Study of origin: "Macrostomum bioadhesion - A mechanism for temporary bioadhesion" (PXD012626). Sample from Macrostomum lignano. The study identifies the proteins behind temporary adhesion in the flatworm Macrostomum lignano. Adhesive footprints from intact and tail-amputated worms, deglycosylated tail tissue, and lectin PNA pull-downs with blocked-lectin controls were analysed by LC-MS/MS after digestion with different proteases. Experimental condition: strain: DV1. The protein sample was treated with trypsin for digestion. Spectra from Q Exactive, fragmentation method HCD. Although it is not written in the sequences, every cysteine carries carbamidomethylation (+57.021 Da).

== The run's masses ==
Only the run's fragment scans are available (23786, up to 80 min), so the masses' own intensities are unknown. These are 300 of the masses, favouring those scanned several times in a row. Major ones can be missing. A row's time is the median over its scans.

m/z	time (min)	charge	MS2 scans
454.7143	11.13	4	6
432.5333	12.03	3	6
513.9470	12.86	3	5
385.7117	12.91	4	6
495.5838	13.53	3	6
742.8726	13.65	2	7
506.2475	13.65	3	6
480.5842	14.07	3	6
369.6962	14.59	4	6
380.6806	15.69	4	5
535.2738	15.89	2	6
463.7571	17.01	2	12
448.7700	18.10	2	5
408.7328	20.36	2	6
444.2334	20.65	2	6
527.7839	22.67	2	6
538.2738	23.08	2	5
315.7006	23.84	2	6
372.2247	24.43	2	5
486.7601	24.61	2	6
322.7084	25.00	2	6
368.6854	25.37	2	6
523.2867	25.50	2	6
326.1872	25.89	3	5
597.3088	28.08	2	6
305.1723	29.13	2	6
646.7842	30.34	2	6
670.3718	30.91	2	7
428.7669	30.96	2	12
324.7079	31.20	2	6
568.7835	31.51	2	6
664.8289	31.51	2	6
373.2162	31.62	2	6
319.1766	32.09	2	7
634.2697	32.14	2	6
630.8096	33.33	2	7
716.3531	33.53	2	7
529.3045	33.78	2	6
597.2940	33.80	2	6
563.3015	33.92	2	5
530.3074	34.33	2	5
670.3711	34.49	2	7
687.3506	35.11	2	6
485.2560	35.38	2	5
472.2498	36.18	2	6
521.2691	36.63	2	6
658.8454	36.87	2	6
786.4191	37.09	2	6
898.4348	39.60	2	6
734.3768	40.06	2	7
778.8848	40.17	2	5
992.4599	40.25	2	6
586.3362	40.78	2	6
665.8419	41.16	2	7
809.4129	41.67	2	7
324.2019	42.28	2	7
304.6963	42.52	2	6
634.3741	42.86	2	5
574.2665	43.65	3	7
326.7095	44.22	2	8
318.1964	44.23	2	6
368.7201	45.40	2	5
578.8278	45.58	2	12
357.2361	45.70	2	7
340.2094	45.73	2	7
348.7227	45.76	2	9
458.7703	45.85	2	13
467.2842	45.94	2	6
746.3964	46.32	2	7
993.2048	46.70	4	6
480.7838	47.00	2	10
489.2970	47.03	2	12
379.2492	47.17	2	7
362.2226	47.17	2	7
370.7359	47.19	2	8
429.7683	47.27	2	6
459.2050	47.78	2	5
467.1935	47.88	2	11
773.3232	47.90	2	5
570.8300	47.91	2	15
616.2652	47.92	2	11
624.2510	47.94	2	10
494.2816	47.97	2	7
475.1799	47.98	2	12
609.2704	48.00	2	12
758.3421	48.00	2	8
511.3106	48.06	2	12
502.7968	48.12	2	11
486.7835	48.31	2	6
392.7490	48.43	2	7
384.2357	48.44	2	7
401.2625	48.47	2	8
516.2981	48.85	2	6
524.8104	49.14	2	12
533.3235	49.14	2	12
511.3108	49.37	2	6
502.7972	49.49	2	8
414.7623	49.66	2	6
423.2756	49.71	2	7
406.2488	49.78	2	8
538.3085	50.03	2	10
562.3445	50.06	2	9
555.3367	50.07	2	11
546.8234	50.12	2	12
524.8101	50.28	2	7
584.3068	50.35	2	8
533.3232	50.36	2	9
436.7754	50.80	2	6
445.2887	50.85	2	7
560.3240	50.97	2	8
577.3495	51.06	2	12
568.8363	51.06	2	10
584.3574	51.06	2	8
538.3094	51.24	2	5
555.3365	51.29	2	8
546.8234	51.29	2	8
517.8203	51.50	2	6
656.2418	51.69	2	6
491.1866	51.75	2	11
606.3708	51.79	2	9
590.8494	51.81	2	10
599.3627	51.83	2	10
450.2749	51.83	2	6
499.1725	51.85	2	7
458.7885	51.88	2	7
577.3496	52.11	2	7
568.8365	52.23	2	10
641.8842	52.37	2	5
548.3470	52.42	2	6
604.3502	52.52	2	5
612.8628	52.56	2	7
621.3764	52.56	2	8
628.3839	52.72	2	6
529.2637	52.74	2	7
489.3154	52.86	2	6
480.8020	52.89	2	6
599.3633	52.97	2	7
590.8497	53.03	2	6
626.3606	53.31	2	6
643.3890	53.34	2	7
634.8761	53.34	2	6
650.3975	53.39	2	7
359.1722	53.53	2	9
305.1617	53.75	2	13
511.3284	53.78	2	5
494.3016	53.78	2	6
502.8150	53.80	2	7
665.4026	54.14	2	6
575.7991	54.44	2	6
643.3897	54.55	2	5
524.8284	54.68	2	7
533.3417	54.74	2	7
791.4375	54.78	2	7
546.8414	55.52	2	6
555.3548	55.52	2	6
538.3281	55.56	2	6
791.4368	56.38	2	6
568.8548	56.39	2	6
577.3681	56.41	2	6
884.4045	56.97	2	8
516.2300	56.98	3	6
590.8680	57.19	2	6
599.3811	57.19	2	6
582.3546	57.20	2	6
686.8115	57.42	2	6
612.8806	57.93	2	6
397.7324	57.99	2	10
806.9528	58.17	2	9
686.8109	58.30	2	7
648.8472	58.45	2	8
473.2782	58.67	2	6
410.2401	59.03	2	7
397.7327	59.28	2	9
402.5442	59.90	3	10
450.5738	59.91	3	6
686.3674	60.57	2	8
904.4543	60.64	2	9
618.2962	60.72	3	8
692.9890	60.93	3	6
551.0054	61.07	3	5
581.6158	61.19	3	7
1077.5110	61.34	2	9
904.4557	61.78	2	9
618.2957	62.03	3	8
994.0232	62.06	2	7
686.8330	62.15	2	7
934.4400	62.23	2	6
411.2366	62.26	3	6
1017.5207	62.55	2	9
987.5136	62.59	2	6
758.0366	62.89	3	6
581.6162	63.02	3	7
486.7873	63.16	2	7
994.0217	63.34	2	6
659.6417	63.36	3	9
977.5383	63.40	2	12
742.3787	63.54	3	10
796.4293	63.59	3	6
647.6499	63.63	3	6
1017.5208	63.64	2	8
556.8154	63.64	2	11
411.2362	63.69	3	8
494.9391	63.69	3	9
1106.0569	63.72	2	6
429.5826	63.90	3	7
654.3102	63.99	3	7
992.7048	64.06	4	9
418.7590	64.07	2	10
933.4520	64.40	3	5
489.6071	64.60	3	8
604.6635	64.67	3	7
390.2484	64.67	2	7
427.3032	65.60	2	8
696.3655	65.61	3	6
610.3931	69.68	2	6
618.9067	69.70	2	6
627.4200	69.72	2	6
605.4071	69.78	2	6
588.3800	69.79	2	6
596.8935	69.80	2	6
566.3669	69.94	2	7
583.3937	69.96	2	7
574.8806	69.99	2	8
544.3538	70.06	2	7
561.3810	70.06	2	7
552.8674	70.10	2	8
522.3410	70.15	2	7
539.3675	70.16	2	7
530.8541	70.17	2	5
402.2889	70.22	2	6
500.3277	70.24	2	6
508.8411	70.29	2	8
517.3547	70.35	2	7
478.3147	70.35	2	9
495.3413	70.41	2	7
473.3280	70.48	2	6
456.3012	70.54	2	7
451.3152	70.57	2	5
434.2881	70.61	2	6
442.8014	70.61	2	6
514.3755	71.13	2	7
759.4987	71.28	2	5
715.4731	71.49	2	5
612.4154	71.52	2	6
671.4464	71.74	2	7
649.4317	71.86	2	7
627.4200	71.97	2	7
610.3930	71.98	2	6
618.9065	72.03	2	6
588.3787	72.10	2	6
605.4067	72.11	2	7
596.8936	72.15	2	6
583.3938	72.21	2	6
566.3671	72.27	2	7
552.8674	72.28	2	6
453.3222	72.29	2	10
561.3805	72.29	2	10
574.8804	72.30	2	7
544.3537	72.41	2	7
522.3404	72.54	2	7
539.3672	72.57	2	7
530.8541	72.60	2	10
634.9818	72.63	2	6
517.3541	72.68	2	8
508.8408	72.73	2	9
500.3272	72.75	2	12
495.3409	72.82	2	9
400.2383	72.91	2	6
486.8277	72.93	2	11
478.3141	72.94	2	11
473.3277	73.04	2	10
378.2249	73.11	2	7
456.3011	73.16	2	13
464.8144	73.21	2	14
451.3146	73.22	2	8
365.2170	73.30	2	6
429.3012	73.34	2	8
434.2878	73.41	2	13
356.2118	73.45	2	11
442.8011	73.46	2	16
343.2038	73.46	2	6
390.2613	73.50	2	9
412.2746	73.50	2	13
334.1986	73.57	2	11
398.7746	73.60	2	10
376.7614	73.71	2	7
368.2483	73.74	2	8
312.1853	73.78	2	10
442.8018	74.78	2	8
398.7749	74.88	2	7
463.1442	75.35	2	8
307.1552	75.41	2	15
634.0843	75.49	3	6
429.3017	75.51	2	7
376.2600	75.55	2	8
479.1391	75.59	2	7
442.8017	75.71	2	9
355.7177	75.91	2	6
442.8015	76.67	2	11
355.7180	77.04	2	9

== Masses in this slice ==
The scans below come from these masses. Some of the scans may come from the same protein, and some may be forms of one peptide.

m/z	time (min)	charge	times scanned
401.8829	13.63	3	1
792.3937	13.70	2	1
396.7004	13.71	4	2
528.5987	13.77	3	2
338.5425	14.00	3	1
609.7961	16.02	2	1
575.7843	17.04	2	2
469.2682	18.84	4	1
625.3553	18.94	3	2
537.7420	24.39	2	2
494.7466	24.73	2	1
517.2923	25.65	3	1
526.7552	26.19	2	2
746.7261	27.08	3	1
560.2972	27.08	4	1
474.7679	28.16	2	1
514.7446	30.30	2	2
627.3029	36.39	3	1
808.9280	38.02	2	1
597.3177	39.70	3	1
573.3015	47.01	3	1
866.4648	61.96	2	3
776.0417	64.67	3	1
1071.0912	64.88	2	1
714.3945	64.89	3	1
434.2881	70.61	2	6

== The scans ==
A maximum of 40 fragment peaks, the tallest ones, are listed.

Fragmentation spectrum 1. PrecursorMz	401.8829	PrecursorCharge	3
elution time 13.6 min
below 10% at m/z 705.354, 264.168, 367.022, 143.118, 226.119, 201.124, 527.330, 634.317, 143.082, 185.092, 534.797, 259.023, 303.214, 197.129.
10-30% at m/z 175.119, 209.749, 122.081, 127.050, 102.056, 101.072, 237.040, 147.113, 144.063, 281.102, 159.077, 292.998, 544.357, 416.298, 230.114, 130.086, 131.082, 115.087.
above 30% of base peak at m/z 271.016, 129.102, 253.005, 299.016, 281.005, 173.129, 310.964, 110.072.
Annotation:
* 129.102 = y1-H2O
* 102.056 = immonium E
* 101.072 = immonium Q
* 147.113 = y1
* 544.357 = y4
* 416.298 = y3
* 130.086 = y1-NH3
* 264.168 = y4-NH3 2+
* 527.330 = y4-NH3
* 303.214 = y2
Leading candidate: GDKETEQLRK (prob. 90%)
Source protein: Heterogeneous nuclear ribonucleoprotein A1 (A0A1I8J503)

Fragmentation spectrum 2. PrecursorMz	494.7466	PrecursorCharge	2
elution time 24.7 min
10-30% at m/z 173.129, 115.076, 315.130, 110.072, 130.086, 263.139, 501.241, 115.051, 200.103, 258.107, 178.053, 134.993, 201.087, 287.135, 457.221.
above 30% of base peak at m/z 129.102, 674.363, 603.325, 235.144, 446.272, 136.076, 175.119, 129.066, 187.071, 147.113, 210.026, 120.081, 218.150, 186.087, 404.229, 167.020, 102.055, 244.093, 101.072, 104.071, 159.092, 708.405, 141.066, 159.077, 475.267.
Annotation:
* 129.102 = y1-H2O
* 674.363 = y7
* 603.325 = y6
* 129.066 = b2
* 147.113 = y1
* 218.150 = y2
* 186.087 = b3
* 404.229 = y3
* 102.055 = immonium E
* 244.093 = internal GGE
* 101.072 = a2
* 159.092 = immonium W
* 475.267 = y4
* 315.130 = b4
* 130.086 = y1-NH3
* 200.103 = internal AGA
* 258.107 = internal GEA
* 287.135 = a4
Leading candidate: AGGEAGAAWAK (prob. 99%)
Source protein: C-CAP/cofactor C-like domain-containing protein (BOX15_Mlig009264g1, A0A267GS73)

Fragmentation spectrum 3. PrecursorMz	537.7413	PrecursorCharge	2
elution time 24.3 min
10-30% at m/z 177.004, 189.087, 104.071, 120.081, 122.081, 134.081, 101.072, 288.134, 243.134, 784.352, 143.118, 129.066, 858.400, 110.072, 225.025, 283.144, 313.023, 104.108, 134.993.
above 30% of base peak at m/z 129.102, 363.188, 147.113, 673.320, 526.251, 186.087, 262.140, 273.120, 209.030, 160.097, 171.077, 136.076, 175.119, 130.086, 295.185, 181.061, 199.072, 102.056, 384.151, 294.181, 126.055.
Annotation:
* 129.102 = y1-H2O
* 363.188 = y3
* 147.113 = y1
* 673.320 = y5
* 526.251 = y4
* 186.087 = internal GQ
* 262.140 = y2
* 273.120 = internal SGQ
* 136.076 = immonium Y
* 130.086 = y1-NH3
* 199.072 = b2-H2O
* 102.056 = a1
* 384.151 = b4-H2O
* 189.087 = a2
* 120.081 = immonium F
* 101.072 = immonium Q
* 784.352 = y6-NH3
* 858.400 = y7
Leading candidate: ESGQFYTDK (prob. 99%)
Source protein: C-CAP/cofactor C-like domain-containing protein (BOX15_Mlig009264g1, A0A267GS73)

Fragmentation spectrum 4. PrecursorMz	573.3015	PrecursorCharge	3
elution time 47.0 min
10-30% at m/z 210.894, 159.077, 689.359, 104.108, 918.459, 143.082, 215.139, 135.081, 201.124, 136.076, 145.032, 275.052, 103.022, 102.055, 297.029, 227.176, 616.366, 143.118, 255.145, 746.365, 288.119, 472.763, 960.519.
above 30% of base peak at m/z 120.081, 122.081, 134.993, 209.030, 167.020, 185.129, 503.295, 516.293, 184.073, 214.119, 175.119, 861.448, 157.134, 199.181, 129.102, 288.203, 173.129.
Annotation:
* 120.081 = immonium F
* 503.295 = y5
* 214.119 = b3
* 175.119 = y1
* 689.359 = y7
* 143.082 = b2
* 102.055 = immonium E
Leading candidate: AAALFAEINQGEGITGR (prob. 90%)
Source protein: C-CAP/cofactor C-like domain-containing protein (BOX15_Mlig009264g1, A0A267GS73)

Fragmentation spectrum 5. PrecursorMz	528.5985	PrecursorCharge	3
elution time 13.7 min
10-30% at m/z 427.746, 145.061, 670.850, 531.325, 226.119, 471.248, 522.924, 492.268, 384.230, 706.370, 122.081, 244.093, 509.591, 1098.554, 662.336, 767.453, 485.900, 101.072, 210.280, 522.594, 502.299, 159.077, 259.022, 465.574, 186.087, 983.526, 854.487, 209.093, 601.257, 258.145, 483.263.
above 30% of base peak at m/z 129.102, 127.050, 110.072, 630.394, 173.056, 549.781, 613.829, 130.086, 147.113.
Annotation:
* 129.102 = y1-H2O
* 110.072 = immonium H
* 630.394 = y5
* 173.056 = b2
* 549.781 = y9 2+
* 613.829 = y10 2+
* 130.086 = y1-NH3
* 147.113 = y1
* 427.746 = y7 2+
* 145.061 = a2
* 670.850 = y11 2+
* 531.325 = y4
* 471.248 = y12 3+
* 522.924 = precursor-NH3 3+
* 492.268 = y8 2+
* 384.230 = y6 2+
* 706.370 = y12 2+
* 244.093 = b3
* 509.591 = y13 3+
* 1098.554 = y9
* 662.336 = y11-NH3 2+
* 767.453 = y6
* 522.594 = precursor-H2O 3+
* 186.087 = internal AN
* 983.526 = y8
* 854.487 = y7
* 601.257 = b6
* 258.145 = y2-H2O
* 483.263 = y8-H2O 2+
Leading candidate: GDANKDESHVRVEK (prob. 99%)
Source protein: Heterogeneous nuclear ribonucleoprotein A1 (A0A1I8J503)

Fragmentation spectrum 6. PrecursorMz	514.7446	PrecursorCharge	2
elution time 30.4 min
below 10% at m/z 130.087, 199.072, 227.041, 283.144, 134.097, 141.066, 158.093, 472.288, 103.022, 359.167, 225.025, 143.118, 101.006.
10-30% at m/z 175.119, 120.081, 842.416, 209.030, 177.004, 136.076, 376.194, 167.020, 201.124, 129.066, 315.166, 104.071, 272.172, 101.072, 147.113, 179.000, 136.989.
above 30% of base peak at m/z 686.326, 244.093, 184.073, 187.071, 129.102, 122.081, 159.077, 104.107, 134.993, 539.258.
Annotation:
* 686.326 = y5
* 244.093 = b3
* 187.071 = b2
* 159.077 = a2
* 539.258 = y4
* 175.119 = y1
* 120.081 = immonium F
* 842.416 = y7
* 136.076 = immonium Y
* 376.194 = y3
* 129.066 = internal AG
* 101.072 = internal AG-CO
* 158.093 = y1-NH3
* 359.167 = y3-NH3
Leading candidate: DAGVFYSNR (prob. 99%)
Source protein: C-CAP/cofactor C-like domain-containing protein (BOX15_Mlig009264g1, A0A267GS73)

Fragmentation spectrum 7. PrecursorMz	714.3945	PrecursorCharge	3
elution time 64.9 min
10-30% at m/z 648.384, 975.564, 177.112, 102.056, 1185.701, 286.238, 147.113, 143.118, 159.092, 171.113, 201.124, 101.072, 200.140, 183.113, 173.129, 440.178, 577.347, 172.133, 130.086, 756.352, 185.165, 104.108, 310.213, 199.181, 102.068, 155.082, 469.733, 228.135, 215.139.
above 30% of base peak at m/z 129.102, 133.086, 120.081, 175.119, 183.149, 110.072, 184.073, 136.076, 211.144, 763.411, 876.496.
Annotation:
* 120.081 = immonium F
* 175.119 = y1
* 763.411 = y7
* 876.496 = y8
* 648.384 = y6
* 975.564 = y9
* 102.056 = immonium E
* 1185.701 = y11
* 101.072 = a1
* 200.140 = a2
* 440.178 = b5-NH3
* 577.347 = y5
* 756.352 = b8
* 310.213 = internal PIV
* 228.135 = b2
Leading candidate: QVGGDVAELSPIVLDAFAALR (prob. 90%)
Source protein: C-CAP/cofactor C-like domain-containing protein (BOX15_Mlig009264g1, A0A267GS73)

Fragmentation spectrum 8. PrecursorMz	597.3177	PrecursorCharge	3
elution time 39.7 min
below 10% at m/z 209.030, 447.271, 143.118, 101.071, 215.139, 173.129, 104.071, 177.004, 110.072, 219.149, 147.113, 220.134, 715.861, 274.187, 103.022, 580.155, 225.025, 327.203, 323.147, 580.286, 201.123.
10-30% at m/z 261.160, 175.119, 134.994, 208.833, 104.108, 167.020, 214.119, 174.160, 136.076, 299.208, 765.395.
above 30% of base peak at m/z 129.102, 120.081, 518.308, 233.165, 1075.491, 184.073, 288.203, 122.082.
Annotation:
* 120.081 = immonium F
* 233.165 = a2
* 1075.491 = y9
* 288.203 = y2
* 261.160 = b2
* 175.119 = y1
* 214.119 = internal VGG
* 299.208 = internal GLK
* 765.395 = y14 2+
* 715.861 = y13 2+
* 327.203 = internal VGGL
Leading candidate: LFVGGLKPETTEDDLR (prob. 90%)
Source protein: Heterogeneous nuclear ribonucleoprotein A1 (A0A1I8J503)

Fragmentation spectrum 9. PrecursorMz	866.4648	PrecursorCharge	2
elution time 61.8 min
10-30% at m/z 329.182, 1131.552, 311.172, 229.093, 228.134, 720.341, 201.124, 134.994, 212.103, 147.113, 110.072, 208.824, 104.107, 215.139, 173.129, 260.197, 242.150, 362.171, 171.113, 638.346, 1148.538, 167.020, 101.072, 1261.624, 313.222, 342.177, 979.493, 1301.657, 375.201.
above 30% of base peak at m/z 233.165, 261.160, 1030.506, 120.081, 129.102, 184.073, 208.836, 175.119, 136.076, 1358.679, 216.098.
Annotation:
* 233.165 = a2
* 261.160 = b2
* 1030.506 = y9
* 120.081 = immonium F
* 129.102 = y1-H2O
* 1358.679 = y13
* 329.182 = internal GGLT
* 1131.552 = y10
* 311.172 = internal PNV
* 228.134 = internal IGG
* 720.341 = y6
* 201.124 = internal VT
* 212.103 = internal PN
* 147.113 = y1
* 215.139 = internal LT
* 173.129 = internal VT-CO
* 260.197 = y2
* 171.113 = internal IG
* 1301.657 = y12
* 375.201 = internal FIGG
Leading candidate: LFIGGLTPNVTEDDLK (prob. 99%)
Source protein: Heterogeneous nuclear ribonucleoprotein A1 (A0A1I8J503)

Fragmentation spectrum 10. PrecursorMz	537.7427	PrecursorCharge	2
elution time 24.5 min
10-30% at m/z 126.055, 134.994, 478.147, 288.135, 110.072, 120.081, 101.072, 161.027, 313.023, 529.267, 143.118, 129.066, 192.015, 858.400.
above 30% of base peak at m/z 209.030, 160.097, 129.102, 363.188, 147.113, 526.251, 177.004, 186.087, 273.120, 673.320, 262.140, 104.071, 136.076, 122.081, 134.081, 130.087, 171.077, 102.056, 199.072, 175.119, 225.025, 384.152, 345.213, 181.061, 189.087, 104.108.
The same precursor as scan 3 and at about the same time. Recurring here: that scan's y1, y2, y3, y4, y5 and y7.
Annotation:
* 129.102 = y1-H2O
* 363.188 = y3
* 147.113 = y1
* 526.251 = y4
* 273.120 = internal SGQ
* 673.320 = y5
* 262.140 = y2
* 136.076 = immonium Y
* 130.087 = y1-NH3
* 102.056 = a1
* 199.072 = b2-H2O
* 384.152 = b4-H2O
* 189.087 = a2
* 120.081 = immonium F
* 101.072 = immonium Q
* 858.400 = y7
Leading candidate: ESGQFYTDK (prob. 99%)
Source protein: C-CAP/cofactor C-like domain-containing protein (BOX15_Mlig009264g1, A0A267GS73)

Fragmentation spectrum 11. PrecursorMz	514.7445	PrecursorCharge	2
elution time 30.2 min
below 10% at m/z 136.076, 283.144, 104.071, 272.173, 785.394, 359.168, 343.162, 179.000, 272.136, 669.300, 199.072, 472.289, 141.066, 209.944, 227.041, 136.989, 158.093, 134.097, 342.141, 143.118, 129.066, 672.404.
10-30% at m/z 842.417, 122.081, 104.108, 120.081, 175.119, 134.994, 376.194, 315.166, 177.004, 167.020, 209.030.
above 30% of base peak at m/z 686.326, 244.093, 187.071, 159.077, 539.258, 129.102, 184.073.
Same precursor as scan 6 and at about the same time. Shared peaks include scan 6's b2, b3, y1, y3, y4, y5 and y7.
Annotation:
* 686.326 = y5
* 244.093 = b3
* 187.071 = b2
* 159.077 = a2
* 539.258 = y4
* 842.417 = y7
* 120.081 = immonium F
* 175.119 = y1
* 376.194 = y3
* 315.166 = a4
* 136.076 = immonium Y
* 785.394 = y6
* 359.168 = y3-NH3
* 343.162 = b4
* 272.136 = y2-NH3
* 669.300 = y5-NH3
* 158.093 = y1-NH3
* 129.066 = internal AG
Leading candidate: DAGVFYSNR (prob. 99%)
Source protein: C-CAP/cofactor C-like domain-containing protein (BOX15_Mlig009264g1, A0A267GS73)

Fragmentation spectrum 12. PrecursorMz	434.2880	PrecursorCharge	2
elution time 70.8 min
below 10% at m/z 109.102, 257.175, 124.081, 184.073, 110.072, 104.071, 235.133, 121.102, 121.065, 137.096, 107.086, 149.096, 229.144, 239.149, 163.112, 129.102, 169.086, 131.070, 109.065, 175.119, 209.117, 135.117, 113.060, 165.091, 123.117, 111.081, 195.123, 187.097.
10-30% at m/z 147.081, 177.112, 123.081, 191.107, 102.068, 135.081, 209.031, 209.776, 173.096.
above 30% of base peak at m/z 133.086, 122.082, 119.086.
Annotation: none
Leading candidate: no confident match

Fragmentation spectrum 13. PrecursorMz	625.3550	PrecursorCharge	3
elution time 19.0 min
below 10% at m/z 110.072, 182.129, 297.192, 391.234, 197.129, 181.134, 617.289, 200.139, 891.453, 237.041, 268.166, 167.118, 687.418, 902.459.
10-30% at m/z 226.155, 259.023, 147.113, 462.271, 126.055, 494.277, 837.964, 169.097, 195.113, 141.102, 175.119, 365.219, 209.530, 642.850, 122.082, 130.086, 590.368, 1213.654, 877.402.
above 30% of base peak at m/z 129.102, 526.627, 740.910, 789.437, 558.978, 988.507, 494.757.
Annotation:
* 129.102 = y1-H2O
* 526.627 = y17 3+
* 740.910 = y16 2+
* 789.437 = y17 2+
* 558.978 = y18 3+
* 988.507 = y11
* 494.757 = y11 2+
* 147.113 = y1
* 462.271 = internal PPPVA
* 837.964 = y18 2+
* 365.219 = internal PPVA
* 642.850 = y14 2+
* 130.086 = y1-NH3
* 590.368 = b6
* 1213.654 = y13
* 182.129 = b2-H2O
* 297.192 = b3
* 391.234 = internal PPPV
* 200.139 = b2
* 891.453 = y10
* 268.166 = internal PVA
Leading candidate: KAPPPVAPKPGAANSSASVK (prob. 90%)
Source protein: C-CAP/cofactor C-like domain-containing protein (BOX15_Mlig009264g1, A0A267GS73)

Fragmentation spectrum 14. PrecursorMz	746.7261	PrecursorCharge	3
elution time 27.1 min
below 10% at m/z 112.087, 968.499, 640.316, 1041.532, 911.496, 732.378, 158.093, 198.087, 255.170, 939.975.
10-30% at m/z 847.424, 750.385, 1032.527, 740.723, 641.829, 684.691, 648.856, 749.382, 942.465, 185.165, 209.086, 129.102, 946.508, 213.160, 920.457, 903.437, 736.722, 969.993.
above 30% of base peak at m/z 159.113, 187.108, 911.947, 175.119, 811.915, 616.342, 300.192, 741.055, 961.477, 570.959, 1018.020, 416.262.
Annotation:
* 159.113 = a2
* 187.108 = b2
* 911.947 = b17 2+
* 175.119 = y1
* 811.915 = b15 2+
* 616.342 = y5
* 300.192 = b3
* 741.055 = precursor-NH3 3+
* 961.477 = y17-NH3 2+
* 1018.020 = y18-NH3 2+
* 416.262 = y3
* 1032.527 = b19 2+
* 740.723 = precursor-H2O 3+
* 641.829 = y11 2+
* 684.691 = y18 3+
* 648.856 = b12 2+
* 942.465 = y8
* 185.165 = internal VL-CO
* 213.160 = internal VL
* 920.457 = y16 2+
* 903.437 = b17-NH3 2+
* 969.993 = y17 2+
* 112.087 = immonium R-NH3
* 968.499 = b18 2+
* 158.093 = y1-NH3
Leading candidate: SVLVEASNRPSRPNDAELQR (prob. 99%)
Source protein: C-CAP/cofactor C-like domain-containing protein (BOX15_Mlig009264g1, A0A267GS73)

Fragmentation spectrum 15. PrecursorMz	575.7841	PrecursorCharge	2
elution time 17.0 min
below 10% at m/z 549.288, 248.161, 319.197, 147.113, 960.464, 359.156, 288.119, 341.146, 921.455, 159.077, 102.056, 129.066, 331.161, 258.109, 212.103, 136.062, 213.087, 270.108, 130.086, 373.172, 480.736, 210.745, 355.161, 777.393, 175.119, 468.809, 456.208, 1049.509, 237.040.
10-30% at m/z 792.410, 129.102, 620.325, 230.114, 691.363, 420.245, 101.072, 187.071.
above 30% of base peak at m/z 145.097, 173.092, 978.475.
Annotation:
* 145.097 = a2
* 173.092 = b2
* 978.475 = y10
* 792.410 = y8
* 129.102 = y1-H2O
* 620.325 = y6
* 230.114 = b3
* 691.363 = y7
* 420.245 = y4
* 101.072 = internal AG-CO
* 187.071 = internal GE
* 549.288 = y5
* 248.161 = y2
* 319.197 = y3
* 147.113 = y1
* 960.464 = y10-H2O
* 359.156 = b4
* 288.119 = internal GET
* 341.146 = b4-H2O
* 921.455 = y9
* 159.077 = internal GE-CO
* 102.056 = immonium E
* 129.066 = internal AG
* 331.161 = a4
* 258.109 = internal AGE
* 212.103 = b3-H2O
* 270.108 = internal GET-H2O
* 130.086 = y1-NH3
* 373.172 = internal ETAA
* 480.736 = y10-H2O 2+
* 1049.509 = y11
Leading candidate: TAGETAAETATK (prob. 99%)
Source protein: Lariat debranching enzyme C-terminal domain-containing protein (BOX15_Mlig001985g2, A0A267EH51)

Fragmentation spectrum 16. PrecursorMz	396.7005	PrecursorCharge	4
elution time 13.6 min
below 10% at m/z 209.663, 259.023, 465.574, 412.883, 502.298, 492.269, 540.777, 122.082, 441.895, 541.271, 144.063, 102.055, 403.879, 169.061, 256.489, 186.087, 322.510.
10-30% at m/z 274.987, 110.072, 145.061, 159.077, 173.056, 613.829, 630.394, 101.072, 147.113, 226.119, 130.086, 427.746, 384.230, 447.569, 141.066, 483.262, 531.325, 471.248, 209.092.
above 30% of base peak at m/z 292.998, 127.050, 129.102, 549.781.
Same neutral mass as scan 5, in a different charge state and at about the same time. The peaks in common include that scan's y4, y5, y6 2+, y7 2+, y8 2+, y9 2+, y10 2+ and y12 3+.
Annotation:
* 129.102 = y1-H2O
* 549.781 = y9 2+
* 110.072 = immonium H
* 145.061 = a2
* 173.056 = b2
* 613.829 = y10 2+
* 630.394 = y5
* 147.113 = y1
* 130.086 = y1-NH3
* 427.746 = y7 2+
* 384.230 = y6 2+
* 447.569 = y11 3+
* 483.262 = y8-H2O 2+
* 531.325 = y4
* 471.248 = y12 3+
* 492.269 = y8 2+
* 540.777 = y9-H2O 2+
* 541.271 = y9-NH3 2+
* 102.055 = immonium E
* 256.489 = y6 3+
Leading candidate: GDANKDESHVRVEK (prob. 99%)
Source protein: Heterogeneous nuclear ribonucleoprotein A1 (A0A1I8J503)

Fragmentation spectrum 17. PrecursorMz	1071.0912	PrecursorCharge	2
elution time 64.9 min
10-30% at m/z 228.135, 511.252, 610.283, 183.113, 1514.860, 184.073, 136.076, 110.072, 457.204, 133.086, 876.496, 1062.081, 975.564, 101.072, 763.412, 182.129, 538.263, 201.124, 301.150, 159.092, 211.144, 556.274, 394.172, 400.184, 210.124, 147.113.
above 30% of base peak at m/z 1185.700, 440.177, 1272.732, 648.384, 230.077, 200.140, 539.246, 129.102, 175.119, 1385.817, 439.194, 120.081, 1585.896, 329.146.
The same neutral mass as scan 7, at another charge and at about the same time. The peaks in common include that scan's b2, y1, y6, y7, y8, y9 and y11.
Annotation:
* 1185.700 = y11
* 440.177 = b5-NH3
* 1272.732 = y12
* 648.384 = y6
* 230.077 = internal GGD
* 200.140 = a2
* 539.246 = b6-NH3
* 175.119 = y1
* 1385.817 = y13
* 439.194 = b5-H2O
* 120.081 = immonium F
* 1585.896 = y15
* 329.146 = internal VGGD
* 228.135 = b2
* 610.283 = b7-NH3
* 183.113 = internal LS-H2O
* 1514.860 = y14
* 457.204 = b5
* 876.496 = y8
* 1062.081 = precursor-H2O 2+
* 975.564 = y9
* 101.072 = a1
* 763.412 = y7
* 538.263 = b6-H2O
* 201.124 = internal LS
* 211.144 = internal PI
* 556.274 = b6
* 210.124 = b2-H2O
Leading candidate: QVGGDVAELSPIVLDAFAALR (prob. 90%)
Source protein: C-CAP/cofactor C-like domain-containing protein (BOX15_Mlig009264g1, A0A267GS73)

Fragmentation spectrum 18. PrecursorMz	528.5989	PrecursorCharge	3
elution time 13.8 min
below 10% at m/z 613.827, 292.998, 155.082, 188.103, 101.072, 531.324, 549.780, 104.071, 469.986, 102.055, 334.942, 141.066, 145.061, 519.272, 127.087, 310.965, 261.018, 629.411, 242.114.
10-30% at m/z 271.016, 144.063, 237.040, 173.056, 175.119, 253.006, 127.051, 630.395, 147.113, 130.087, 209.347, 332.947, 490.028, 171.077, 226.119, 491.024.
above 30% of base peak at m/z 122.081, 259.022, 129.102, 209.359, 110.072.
Same precursor as scan 5 and at about the same time. Shared peaks include that scan's b2, y1, y4, y5, y9 2+ and y10 2+.
Annotation:
* 129.102 = y1-H2O
* 110.072 = immonium H
* 173.056 = b2
* 630.395 = y5
* 147.113 = y1
* 130.087 = y1-NH3
* 613.827 = y10 2+
* 531.324 = y4
* 549.780 = y9 2+
* 102.055 = immonium E
* 145.061 = a2
Leading candidate: GDANKDESHVRVEK (prob. 90%)
Source protein: Heterogeneous nuclear ribonucleoprotein A1 (A0A1I8J503)

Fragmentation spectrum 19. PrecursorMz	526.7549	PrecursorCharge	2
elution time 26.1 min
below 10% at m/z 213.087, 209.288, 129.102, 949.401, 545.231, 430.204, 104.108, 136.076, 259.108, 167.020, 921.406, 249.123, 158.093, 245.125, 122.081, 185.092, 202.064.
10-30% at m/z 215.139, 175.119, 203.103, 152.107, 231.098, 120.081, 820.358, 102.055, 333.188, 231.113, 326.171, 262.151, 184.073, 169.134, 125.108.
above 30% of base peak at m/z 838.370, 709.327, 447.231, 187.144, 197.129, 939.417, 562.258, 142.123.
Annotation:
* 838.370 = y7
* 709.327 = y6
* 447.231 = y4
* 187.144 = a2
* 197.129 = b2-H2O
* 939.417 = y8
* 562.258 = y5
* 215.139 = b2
* 175.119 = y1
* 203.103 = internal TE-CO
* 231.098 = internal TE
* 120.081 = immonium F
* 820.358 = y7-H2O
* 102.055 = immonium E
* 333.188 = y3
* 326.171 = b3-H2O
* 262.151 = y2
* 213.087 = internal TE-H2O
* 545.231 = y5-NH3
* 430.204 = y4-NH3
* 921.406 = y8-H2O
* 158.093 = y1-NH3
* 245.125 = y2-NH3
Leading candidate: LTEFDNASR (prob. 99%)
Source protein: C-CAP/cofactor C-like domain-containing protein (BOX15_Mlig009264g1, A0A267GS73)

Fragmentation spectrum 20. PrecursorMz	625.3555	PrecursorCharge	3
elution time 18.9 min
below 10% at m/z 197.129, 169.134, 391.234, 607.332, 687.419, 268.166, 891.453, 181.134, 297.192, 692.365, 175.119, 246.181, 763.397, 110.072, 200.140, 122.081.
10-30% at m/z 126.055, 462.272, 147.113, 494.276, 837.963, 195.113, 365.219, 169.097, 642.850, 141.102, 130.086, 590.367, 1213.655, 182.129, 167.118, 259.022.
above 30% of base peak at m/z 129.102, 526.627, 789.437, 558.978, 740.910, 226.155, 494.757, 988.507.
Same precursor as scan 13 and at about the same time. The peaks in common include scan 13's y11 2+, y13, y14 2+, y16 2+, y17 2+, y17 3+, y18 2+ and y18 3+.
Annotation:
* 129.102 = y1-H2O
* 526.627 = y17 3+
* 789.437 = y17 2+
* 558.978 = y18 3+
* 740.910 = y16 2+
* 494.757 = y11 2+
* 988.507 = y11
* 462.272 = internal PPPVA
* 147.113 = y1
* 837.963 = y18 2+
* 365.219 = internal PPVA
* 642.850 = y14 2+
* 130.086 = y1-NH3
* 590.367 = b6
* 1213.655 = y13
* 182.129 = b2-H2O
* 391.234 = internal PPPV
* 607.332 = y13 2+
* 268.166 = internal PVA
* 891.453 = y10
* 297.192 = b3
* 246.181 = y2
* 763.397 = y8
* 200.140 = b2
Leading candidate: KAPPPVAPKPGAANSSASVK (prob. 99%)
Source protein: C-CAP/cofactor C-like domain-containing protein (BOX15_Mlig009264g1, A0A267GS73)

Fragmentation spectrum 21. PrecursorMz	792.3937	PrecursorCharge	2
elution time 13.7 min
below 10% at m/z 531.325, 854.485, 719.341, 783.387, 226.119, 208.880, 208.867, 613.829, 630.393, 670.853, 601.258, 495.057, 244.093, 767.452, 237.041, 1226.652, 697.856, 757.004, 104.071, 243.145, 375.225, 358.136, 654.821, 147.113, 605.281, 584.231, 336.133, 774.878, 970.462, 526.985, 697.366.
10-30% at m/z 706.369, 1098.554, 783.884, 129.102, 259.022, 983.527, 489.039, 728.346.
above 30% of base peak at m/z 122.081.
Same neutral mass as scan 16, in a different charge state and at about the same time. The peaks in common include that scan's y1, y4, y5 and y10 2+.
Annotation:
* 706.369 = y12 2+
* 1098.554 = y9
* 783.884 = precursor-NH3 2+
* 129.102 = y1-H2O
* 983.527 = y8
* 531.325 = y4
* 854.485 = y7
* 719.341 = b13 2+
* 783.387 = precursor-H2O 2+
* 613.829 = y10 2+
* 630.393 = y5
* 670.853 = y11 2+
* 601.258 = b6
* 244.093 = b3
* 767.452 = y6
* 1226.652 = y10
* 697.856 = y12-NH3 2+
* 243.145 = internal NK
* 375.225 = y3
* 358.136 = b4
* 654.821 = b12 2+
* 147.113 = y1
* 605.281 = b11 2+
* 584.231 = b6-NH3
* 697.366 = y12-H2O 2+
Leading candidate: GDANKDESHVRVEK (prob. 99%)
Source protein: Heterogeneous nuclear ribonucleoprotein A1 (A0A1I8J503)

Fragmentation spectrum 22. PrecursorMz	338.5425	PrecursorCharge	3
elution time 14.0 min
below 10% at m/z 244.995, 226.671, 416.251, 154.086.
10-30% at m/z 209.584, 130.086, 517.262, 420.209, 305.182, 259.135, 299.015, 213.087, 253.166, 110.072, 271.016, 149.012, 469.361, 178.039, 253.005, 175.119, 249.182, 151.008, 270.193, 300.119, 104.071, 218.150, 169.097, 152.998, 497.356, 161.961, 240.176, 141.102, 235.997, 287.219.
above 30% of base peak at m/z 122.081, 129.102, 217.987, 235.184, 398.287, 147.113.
Annotation:
* 129.102 = y1-H2O
* 398.287 = b3
* 147.113 = y1
* 130.086 = y1-NH3
* 517.262 = y5
* 420.209 = y4
* 305.182 = y3
* 259.135 = y5 2+
* 253.166 = b2-NH3
* 469.361 = a4
* 249.182 = b4 2+
* 270.193 = b2
* 300.119 = internal PDS
* 218.150 = y2
* 497.356 = b4
* 240.176 = b4-H2O 2+
Leading candidate: LRKVPDSAK (prob. 99%)
Source protein: C-CAP/cofactor C-like domain-containing protein (BOX15_Mlig009264g1, A0A267GS73)

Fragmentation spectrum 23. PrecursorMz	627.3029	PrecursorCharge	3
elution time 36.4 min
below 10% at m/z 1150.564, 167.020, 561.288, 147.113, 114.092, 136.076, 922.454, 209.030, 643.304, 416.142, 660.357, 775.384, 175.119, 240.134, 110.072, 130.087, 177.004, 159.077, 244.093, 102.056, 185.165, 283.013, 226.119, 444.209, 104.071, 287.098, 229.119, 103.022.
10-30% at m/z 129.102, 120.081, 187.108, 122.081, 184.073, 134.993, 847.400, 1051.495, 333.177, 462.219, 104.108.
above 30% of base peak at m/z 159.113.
Annotation:
* 159.113 = a2
* 129.102 = y1-H2O
* 120.081 = immonium F
* 187.108 = b2
* 847.400 = y15 2+
* 1051.495 = y9
* 333.177 = y3
* 462.219 = y4
* 1150.564 = y10
* 561.288 = y5
* 147.113 = y1
* 922.454 = y8
* 416.142 = internal GDNE
* 660.357 = y6
* 775.384 = y7
* 130.087 = y1-NH3
* 244.093 = internal NE
* 102.056 = immonium E
* 226.119 = b3-H2O
* 444.209 = y4-H2O
* 287.098 = internal GDN
* 229.119 = internal VE
Leading candidate: SVGDNEKVEFDVVEGEK (prob. 99%)
Source protein: Uncharacterized protein (BOX15_Mlig010121g1, A0A267DFW0)

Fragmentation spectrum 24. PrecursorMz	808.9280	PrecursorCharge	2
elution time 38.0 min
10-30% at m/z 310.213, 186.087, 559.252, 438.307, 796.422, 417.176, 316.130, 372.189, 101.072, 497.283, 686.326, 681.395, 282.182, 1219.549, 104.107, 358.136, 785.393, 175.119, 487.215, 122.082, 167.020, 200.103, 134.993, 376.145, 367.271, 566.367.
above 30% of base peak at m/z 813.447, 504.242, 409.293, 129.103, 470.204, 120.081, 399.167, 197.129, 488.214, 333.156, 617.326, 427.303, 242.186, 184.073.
Annotation:
* 813.447 = y7
* 504.242 = y4
* 120.081 = immonium F
* 197.129 = internal VP
* 488.214 = b5-NH3
* 333.156 = b3
* 617.326 = y5
* 242.186 = internal IK
* 310.213 = internal PVI
* 186.087 = b2
* 559.252 = b6-NH3
* 438.307 = internal PVIK
* 796.422 = y7-NH3
* 417.176 = b4-NH3
* 316.130 = b3-NH3
* 372.189 = internal KQD
* 101.072 = a1
* 686.326 = b7-H2O
* 681.395 = internal PVIKQD
* 358.136 = y3-H2O
* 785.393 = b8-H2O
* 487.215 = y4-NH3
* 200.103 = internal AQ
* 376.145 = y3
* 566.367 = internal PVIKQ
Leading candidate: QGFTAAQVPVIKQDN isolated at M+1 (prob. 90%)
Source protein: 26S proteasome complex subunit SEM1 (BOX15_Mlig020888g1, A0A267FSE5)

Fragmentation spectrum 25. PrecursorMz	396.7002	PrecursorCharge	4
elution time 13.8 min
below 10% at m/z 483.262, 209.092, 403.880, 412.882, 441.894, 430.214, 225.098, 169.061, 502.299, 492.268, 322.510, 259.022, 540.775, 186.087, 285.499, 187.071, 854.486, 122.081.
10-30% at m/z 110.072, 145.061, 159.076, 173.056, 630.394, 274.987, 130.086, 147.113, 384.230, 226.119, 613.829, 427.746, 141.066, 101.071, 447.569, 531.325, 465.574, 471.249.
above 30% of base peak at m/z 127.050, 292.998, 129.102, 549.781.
The same neutral mass as scan 21, in a different charge state and at about the same time. Recurring here: scan 21's y1, y4, y5, y7 and y10 2+.
Annotation:
* 129.102 = y1-H2O
* 549.781 = y9 2+
* 110.072 = immonium H
* 145.061 = a2
* 173.056 = b2
* 630.394 = y5
* 130.086 = y1-NH3
* 147.113 = y1
* 384.230 = y6 2+
* 613.829 = y10 2+
* 427.746 = y7 2+
* 447.569 = y11 3+
* 531.325 = y4
* 471.249 = y12 3+
* 483.262 = y8-H2O 2+
* 492.268 = y8 2+
* 540.775 = y9-H2O 2+
* 285.499 = y7 3+
* 854.486 = y7
Leading candidate: GDANKDESHVRVEK (prob. 99%)
Source protein: Heterogeneous nuclear ribonucleoprotein A1 (A0A1I8J503)

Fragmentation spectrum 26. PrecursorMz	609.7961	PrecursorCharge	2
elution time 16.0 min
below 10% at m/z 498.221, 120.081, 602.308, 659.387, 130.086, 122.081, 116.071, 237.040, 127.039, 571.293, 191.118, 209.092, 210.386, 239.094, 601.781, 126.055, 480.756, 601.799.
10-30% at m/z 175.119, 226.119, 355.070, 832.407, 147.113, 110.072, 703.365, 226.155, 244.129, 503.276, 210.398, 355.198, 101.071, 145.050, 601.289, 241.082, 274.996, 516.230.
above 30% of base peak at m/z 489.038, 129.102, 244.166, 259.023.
Annotation:
* 129.102 = y1-H2O
* 244.166 = y2
* 832.407 = y7
* 147.113 = y1
* 703.365 = y6
* 226.155 = y2-H2O
* 355.198 = y3-H2O
* 101.071 = immonium Q
* 601.289 = precursor-NH3 2+
* 241.082 = b2-H2O
* 516.230 = b4
* 498.221 = b4-H2O
* 602.308 = y5
* 130.086 = y1-NH3
* 116.071 = a1
* 480.756 = y8 2+
Leading candidate: (ac)-TDKETTQEPK (prob. 99%)
Source protein: Uncharacterized protein (BOX15_Mlig010121g1, A0A267DFW0)

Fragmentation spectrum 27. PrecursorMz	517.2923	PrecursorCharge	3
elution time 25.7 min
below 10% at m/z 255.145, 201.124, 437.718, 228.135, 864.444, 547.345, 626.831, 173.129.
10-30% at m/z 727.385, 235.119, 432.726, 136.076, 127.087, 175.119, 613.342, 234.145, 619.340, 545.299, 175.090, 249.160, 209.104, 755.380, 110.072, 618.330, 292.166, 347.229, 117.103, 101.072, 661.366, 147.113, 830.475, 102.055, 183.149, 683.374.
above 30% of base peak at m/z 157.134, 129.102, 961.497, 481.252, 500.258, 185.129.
Annotation:
* 157.134 = a2
* 961.497 = y9
* 481.252 = y9 2+
* 500.258 = y5
* 185.129 = b2
* 727.385 = y7
* 235.119 = internal PH
* 432.726 = y8 2+
* 136.076 = immonium Y
* 175.119 = y1
* 613.342 = y6
* 545.299 = y10 2+
* 110.072 = immonium H
* 292.166 = internal YK
* 683.374 = y12 2+
* 255.145 = y2-NH3
* 228.135 = internal NI
* 864.444 = y8
* 626.831 = y11 2+
Leading candidate: AILYKPHNIGGNPR (prob. 99%)
Source protein: Heterogeneous nuclear ribonucleoprotein A1 (A0A1I8J503)

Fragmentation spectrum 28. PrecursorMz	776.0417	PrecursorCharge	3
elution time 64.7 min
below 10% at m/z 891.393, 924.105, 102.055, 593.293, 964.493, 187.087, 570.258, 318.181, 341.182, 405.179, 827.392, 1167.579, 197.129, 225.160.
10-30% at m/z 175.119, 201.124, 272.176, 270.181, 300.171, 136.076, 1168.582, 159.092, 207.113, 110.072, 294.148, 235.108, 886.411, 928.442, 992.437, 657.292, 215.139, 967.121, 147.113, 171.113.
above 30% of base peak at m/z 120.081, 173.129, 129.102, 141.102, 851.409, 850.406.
Annotation: none
Leading candidate: no peptide assigned

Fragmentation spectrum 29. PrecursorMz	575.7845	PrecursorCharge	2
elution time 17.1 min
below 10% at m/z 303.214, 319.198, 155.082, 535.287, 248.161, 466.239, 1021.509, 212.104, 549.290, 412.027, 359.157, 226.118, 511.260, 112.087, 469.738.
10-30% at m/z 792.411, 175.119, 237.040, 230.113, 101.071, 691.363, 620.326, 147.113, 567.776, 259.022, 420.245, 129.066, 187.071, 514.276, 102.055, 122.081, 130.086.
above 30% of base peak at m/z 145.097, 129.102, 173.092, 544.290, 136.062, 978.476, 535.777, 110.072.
The same precursor as scan 15 and at about the same time. Recurring here: that scan's y2, y3, y4, y5, y6, y7, y8 and y10.
Annotation:
* 145.097 = a2
* 129.102 = y1-H2O
* 173.092 = b2
* 978.476 = y10
* 792.411 = y8
* 230.113 = b3
* 101.071 = internal AG-CO
* 691.363 = y7
* 620.326 = y6
* 147.113 = y1
* 420.245 = y4
* 129.066 = internal AG
* 187.071 = internal GE
* 102.055 = immonium E
* 130.086 = y1-NH3
* 319.198 = y3
* 155.082 = b2-H2O
* 248.161 = y2
* 212.104 = b3-H2O
* 549.290 = y5
* 359.157 = b4
Leading candidate: TAGETAAETATK (prob. 99%)
Source protein: Lariat debranching enzyme C-terminal domain-containing protein (BOX15_Mlig001985g2, A0A267EH51)

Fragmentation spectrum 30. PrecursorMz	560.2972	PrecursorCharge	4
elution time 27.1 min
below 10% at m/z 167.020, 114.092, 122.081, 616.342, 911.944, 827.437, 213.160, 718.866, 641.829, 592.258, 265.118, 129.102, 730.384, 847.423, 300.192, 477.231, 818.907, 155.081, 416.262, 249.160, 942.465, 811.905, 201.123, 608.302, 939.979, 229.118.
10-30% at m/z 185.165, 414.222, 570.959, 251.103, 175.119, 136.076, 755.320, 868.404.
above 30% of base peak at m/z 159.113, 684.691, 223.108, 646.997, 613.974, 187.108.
The same neutral mass as scan 14, in a different charge state and at about the same time. The peaks in common include that scan's b2, b3, y1, y3, y5, y8, y11 2+ and y18 3+.
Annotation:
* 159.113 = a2
* 684.691 = y18 3+
* 646.997 = y17 3+
* 613.974 = y16 3+
* 187.108 = b2
* 185.165 = internal VL-CO
* 570.959 = y15 3+
* 175.119 = y1
* 616.342 = y5
* 213.160 = internal VL
* 641.829 = y11 2+
* 300.192 = b3
* 416.262 = y3
* 942.465 = y8
* 201.123 = internal VE-CO
* 608.302 = b17 3+
* 229.118 = internal VE
Leading candidate: SVLVEASNRPSRPNDAELQR (prob. 98%)
Source protein: C-CAP/cofactor C-like domain-containing protein (BOX15_Mlig009264g1, A0A267GS73)

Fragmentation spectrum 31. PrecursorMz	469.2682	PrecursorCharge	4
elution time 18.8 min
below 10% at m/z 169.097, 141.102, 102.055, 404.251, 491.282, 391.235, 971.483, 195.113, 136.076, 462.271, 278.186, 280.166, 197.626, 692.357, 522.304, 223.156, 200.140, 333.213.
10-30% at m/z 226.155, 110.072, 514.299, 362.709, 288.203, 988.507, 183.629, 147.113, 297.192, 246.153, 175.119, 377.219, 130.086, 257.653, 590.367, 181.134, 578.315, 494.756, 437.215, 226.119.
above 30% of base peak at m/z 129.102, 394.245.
The same neutral mass as scan 13, in a different charge state and at about the same time. Recurring here: that scan's b2, b3, b6, y1, y11 and y11 2+.
Annotation:
* 129.102 = y1-H2O
* 394.245 = b4
* 988.507 = y11
* 147.113 = y1
* 297.192 = b3
* 246.153 = b5 2+
* 377.219 = b4-NH3
* 130.086 = y1-NH3
* 590.367 = b6
* 578.315 = y6
* 494.756 = y11 2+
* 226.119 = internal PGA
* 404.251 = y4
* 491.282 = y5
* 391.235 = internal PPPV
* 971.483 = y11-NH3
* 462.271 = internal PPPVA
* 280.166 = b3-NH3
* 197.626 = b4 2+
* 692.357 = y7
* 522.304 = internal PKPGAA
* 200.140 = b2
* 333.213 = y3
Leading candidate: KAPPPVAPKPGAANSSASVK (prob. 99%)
Source protein: C-CAP/cofactor C-like domain-containing protein (BOX15_Mlig009264g1, A0A267GS73)

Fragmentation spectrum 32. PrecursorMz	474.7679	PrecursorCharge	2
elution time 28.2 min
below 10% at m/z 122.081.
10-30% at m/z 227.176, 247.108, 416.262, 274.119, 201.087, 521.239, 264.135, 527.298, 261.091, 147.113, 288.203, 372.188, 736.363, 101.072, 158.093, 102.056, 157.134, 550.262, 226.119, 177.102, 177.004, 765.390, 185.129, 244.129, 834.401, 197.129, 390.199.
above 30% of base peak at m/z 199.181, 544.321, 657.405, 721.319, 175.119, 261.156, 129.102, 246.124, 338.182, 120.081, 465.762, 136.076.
Annotation:
* 544.321 = y4
* 657.405 = y5
* 175.119 = y1
* 465.762 = precursor-H2O 2+
* 136.076 = immonium Y
* 416.262 = y3
* 274.119 = b2-H2O
* 264.135 = a2
* 527.298 = y4-NH3
* 288.203 = y2
* 101.072 = a1
* 158.093 = y1-NH3
Leading candidate: QYIQQLR (prob. 85%) / QYLQQLR (prob. 5%) / QYLQQIR (prob. 5%)
Source protein: Actin-related protein 2/3 complex subunit 3 (BOX15_Mlig022851g1, A0A267ET16)
Probable co-eluting peptide: LLAEMENK [z=2] - y1 147.113, b2 227.176, y2 261.156, y3 390.199, y4 521.239, y6 721.319, y7 834.401

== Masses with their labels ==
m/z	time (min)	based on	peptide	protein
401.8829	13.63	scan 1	GDKETEQLRK	Heterogeneous nuclear ribonucleoprotein A1 (A0A1I8J503)
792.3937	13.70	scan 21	GDANKDESHVRVEK	Heterogeneous nuclear ribonucleoprotein A1 (A0A1I8J503)
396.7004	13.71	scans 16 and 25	GDANKDESHVRVEK	Heterogeneous nuclear ribonucleoprotein A1 (A0A1I8J503)
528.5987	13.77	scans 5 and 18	GDANKDESHVRVEK	Heterogeneous nuclear ribonucleoprotein A1 (A0A1I8J503)
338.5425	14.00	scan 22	LRKVPDSAK	C-CAP/cofactor C-like domain-containing protein (A0A267GS73)
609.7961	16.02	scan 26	(ac)-TDKETTQEPK	Uncharacterized protein (A0A267DFW0)
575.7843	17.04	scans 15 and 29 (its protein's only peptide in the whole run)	TAGETAAETATK	Lariat debranching enzyme C-terminal domain-containing protein (A0A267EH51) (rests on one peptide)
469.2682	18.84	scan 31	KAPPPVAPKPGAANSSASVK	C-CAP/cofactor C-like domain-containing protein (A0A267GS73)
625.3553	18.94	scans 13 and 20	KAPPPVAPKPGAANSSASVK	C-CAP/cofactor C-like domain-containing protein (A0A267GS73)
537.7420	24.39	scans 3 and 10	ESGQFYTDK	C-CAP/cofactor C-like domain-containing protein (A0A267GS73)
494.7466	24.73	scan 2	AGGEAGAAWAK	C-CAP/cofactor C-like domain-containing protein (A0A267GS73)
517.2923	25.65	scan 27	AILYKPHNIGGNPR	Heterogeneous nuclear ribonucleoprotein A1 (A0A1I8J503)
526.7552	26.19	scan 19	LTEFDNASR	C-CAP/cofactor C-like domain-containing protein (A0A267GS73)
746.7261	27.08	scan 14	SVLVEASNRPSRPNDAELQR	C-CAP/cofactor C-like domain-containing protein (A0A267GS73)
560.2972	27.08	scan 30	SVLVEASNRPSRPNDAELQR	C-CAP/cofactor C-like domain-containing protein (A0A267GS73)
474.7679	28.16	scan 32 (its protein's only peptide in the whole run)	QYIQQLR	Actin-related protein 2/3 complex subunit 3 (A0A267ET16) (rests on one peptide)
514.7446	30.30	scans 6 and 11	DAGVFYSNR	C-CAP/cofactor C-like domain-containing protein (A0A267GS73)
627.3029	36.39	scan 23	SVGDNEKVEFDVVEGEK	Uncharacterized protein (A0A267DFW0)
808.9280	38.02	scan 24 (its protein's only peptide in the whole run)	QGFTAAQVPVIKQDN isolated at M+1	26S proteasome complex subunit SEM1 (A0A267FSE5) (rests on one peptide)
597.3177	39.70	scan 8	LFVGGLKPETTEDDLR	Heterogeneous nuclear ribonucleoprotein A1 (A0A1I8J503)
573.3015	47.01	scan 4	AAALFAEINQGEGITGR	C-CAP/cofactor C-like domain-containing protein (A0A267GS73)
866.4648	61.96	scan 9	LFIGGLTPNVTEDDLK	Heterogeneous nuclear ribonucleoprotein A1 (A0A1I8J503)
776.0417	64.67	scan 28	no label	-
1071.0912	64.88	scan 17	QVGGDVAELSPIVLDAFAALR	C-CAP/cofactor C-like domain-containing protein (A0A267GS73)
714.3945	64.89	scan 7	QVGGDVAELSPIVLDAFAALR	C-CAP/cofactor C-like domain-containing protein (A0A267GS73)
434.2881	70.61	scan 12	likely an ethoxylated polymer, one of a series 44.026 Da apart in neutral mass	-

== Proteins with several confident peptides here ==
- Scans 1, 5, 8, 9, 16, 18, 21, 25 and 27: 5 peptides of Heterogeneous nuclear ribonucleoprotein A1 (A0A1I8J503). These scans cover residues 9-34, 96-125 and 165-178 of its 900 residues.
- Scans 2, 3, 4, 6, 7, 10, 11, 13, 14, 17, 19, 20, 22, 30 and 31: 9 peptides of C-CAP/cofactor C-like domain-containing protein (BOX15_Mlig009264g1, A0A267GS73). These scans cover residues 46-95, 151-159, 169-179, 368-376, 465-490 and 502-521 of its 685 residues.
- Scans 23 and 26: 2 peptides of Uncharacterized protein (BOX15_Mlig010121g1, A0A267DFW0). These scans cover residues 2-11 and 71-87 of its 291 residues.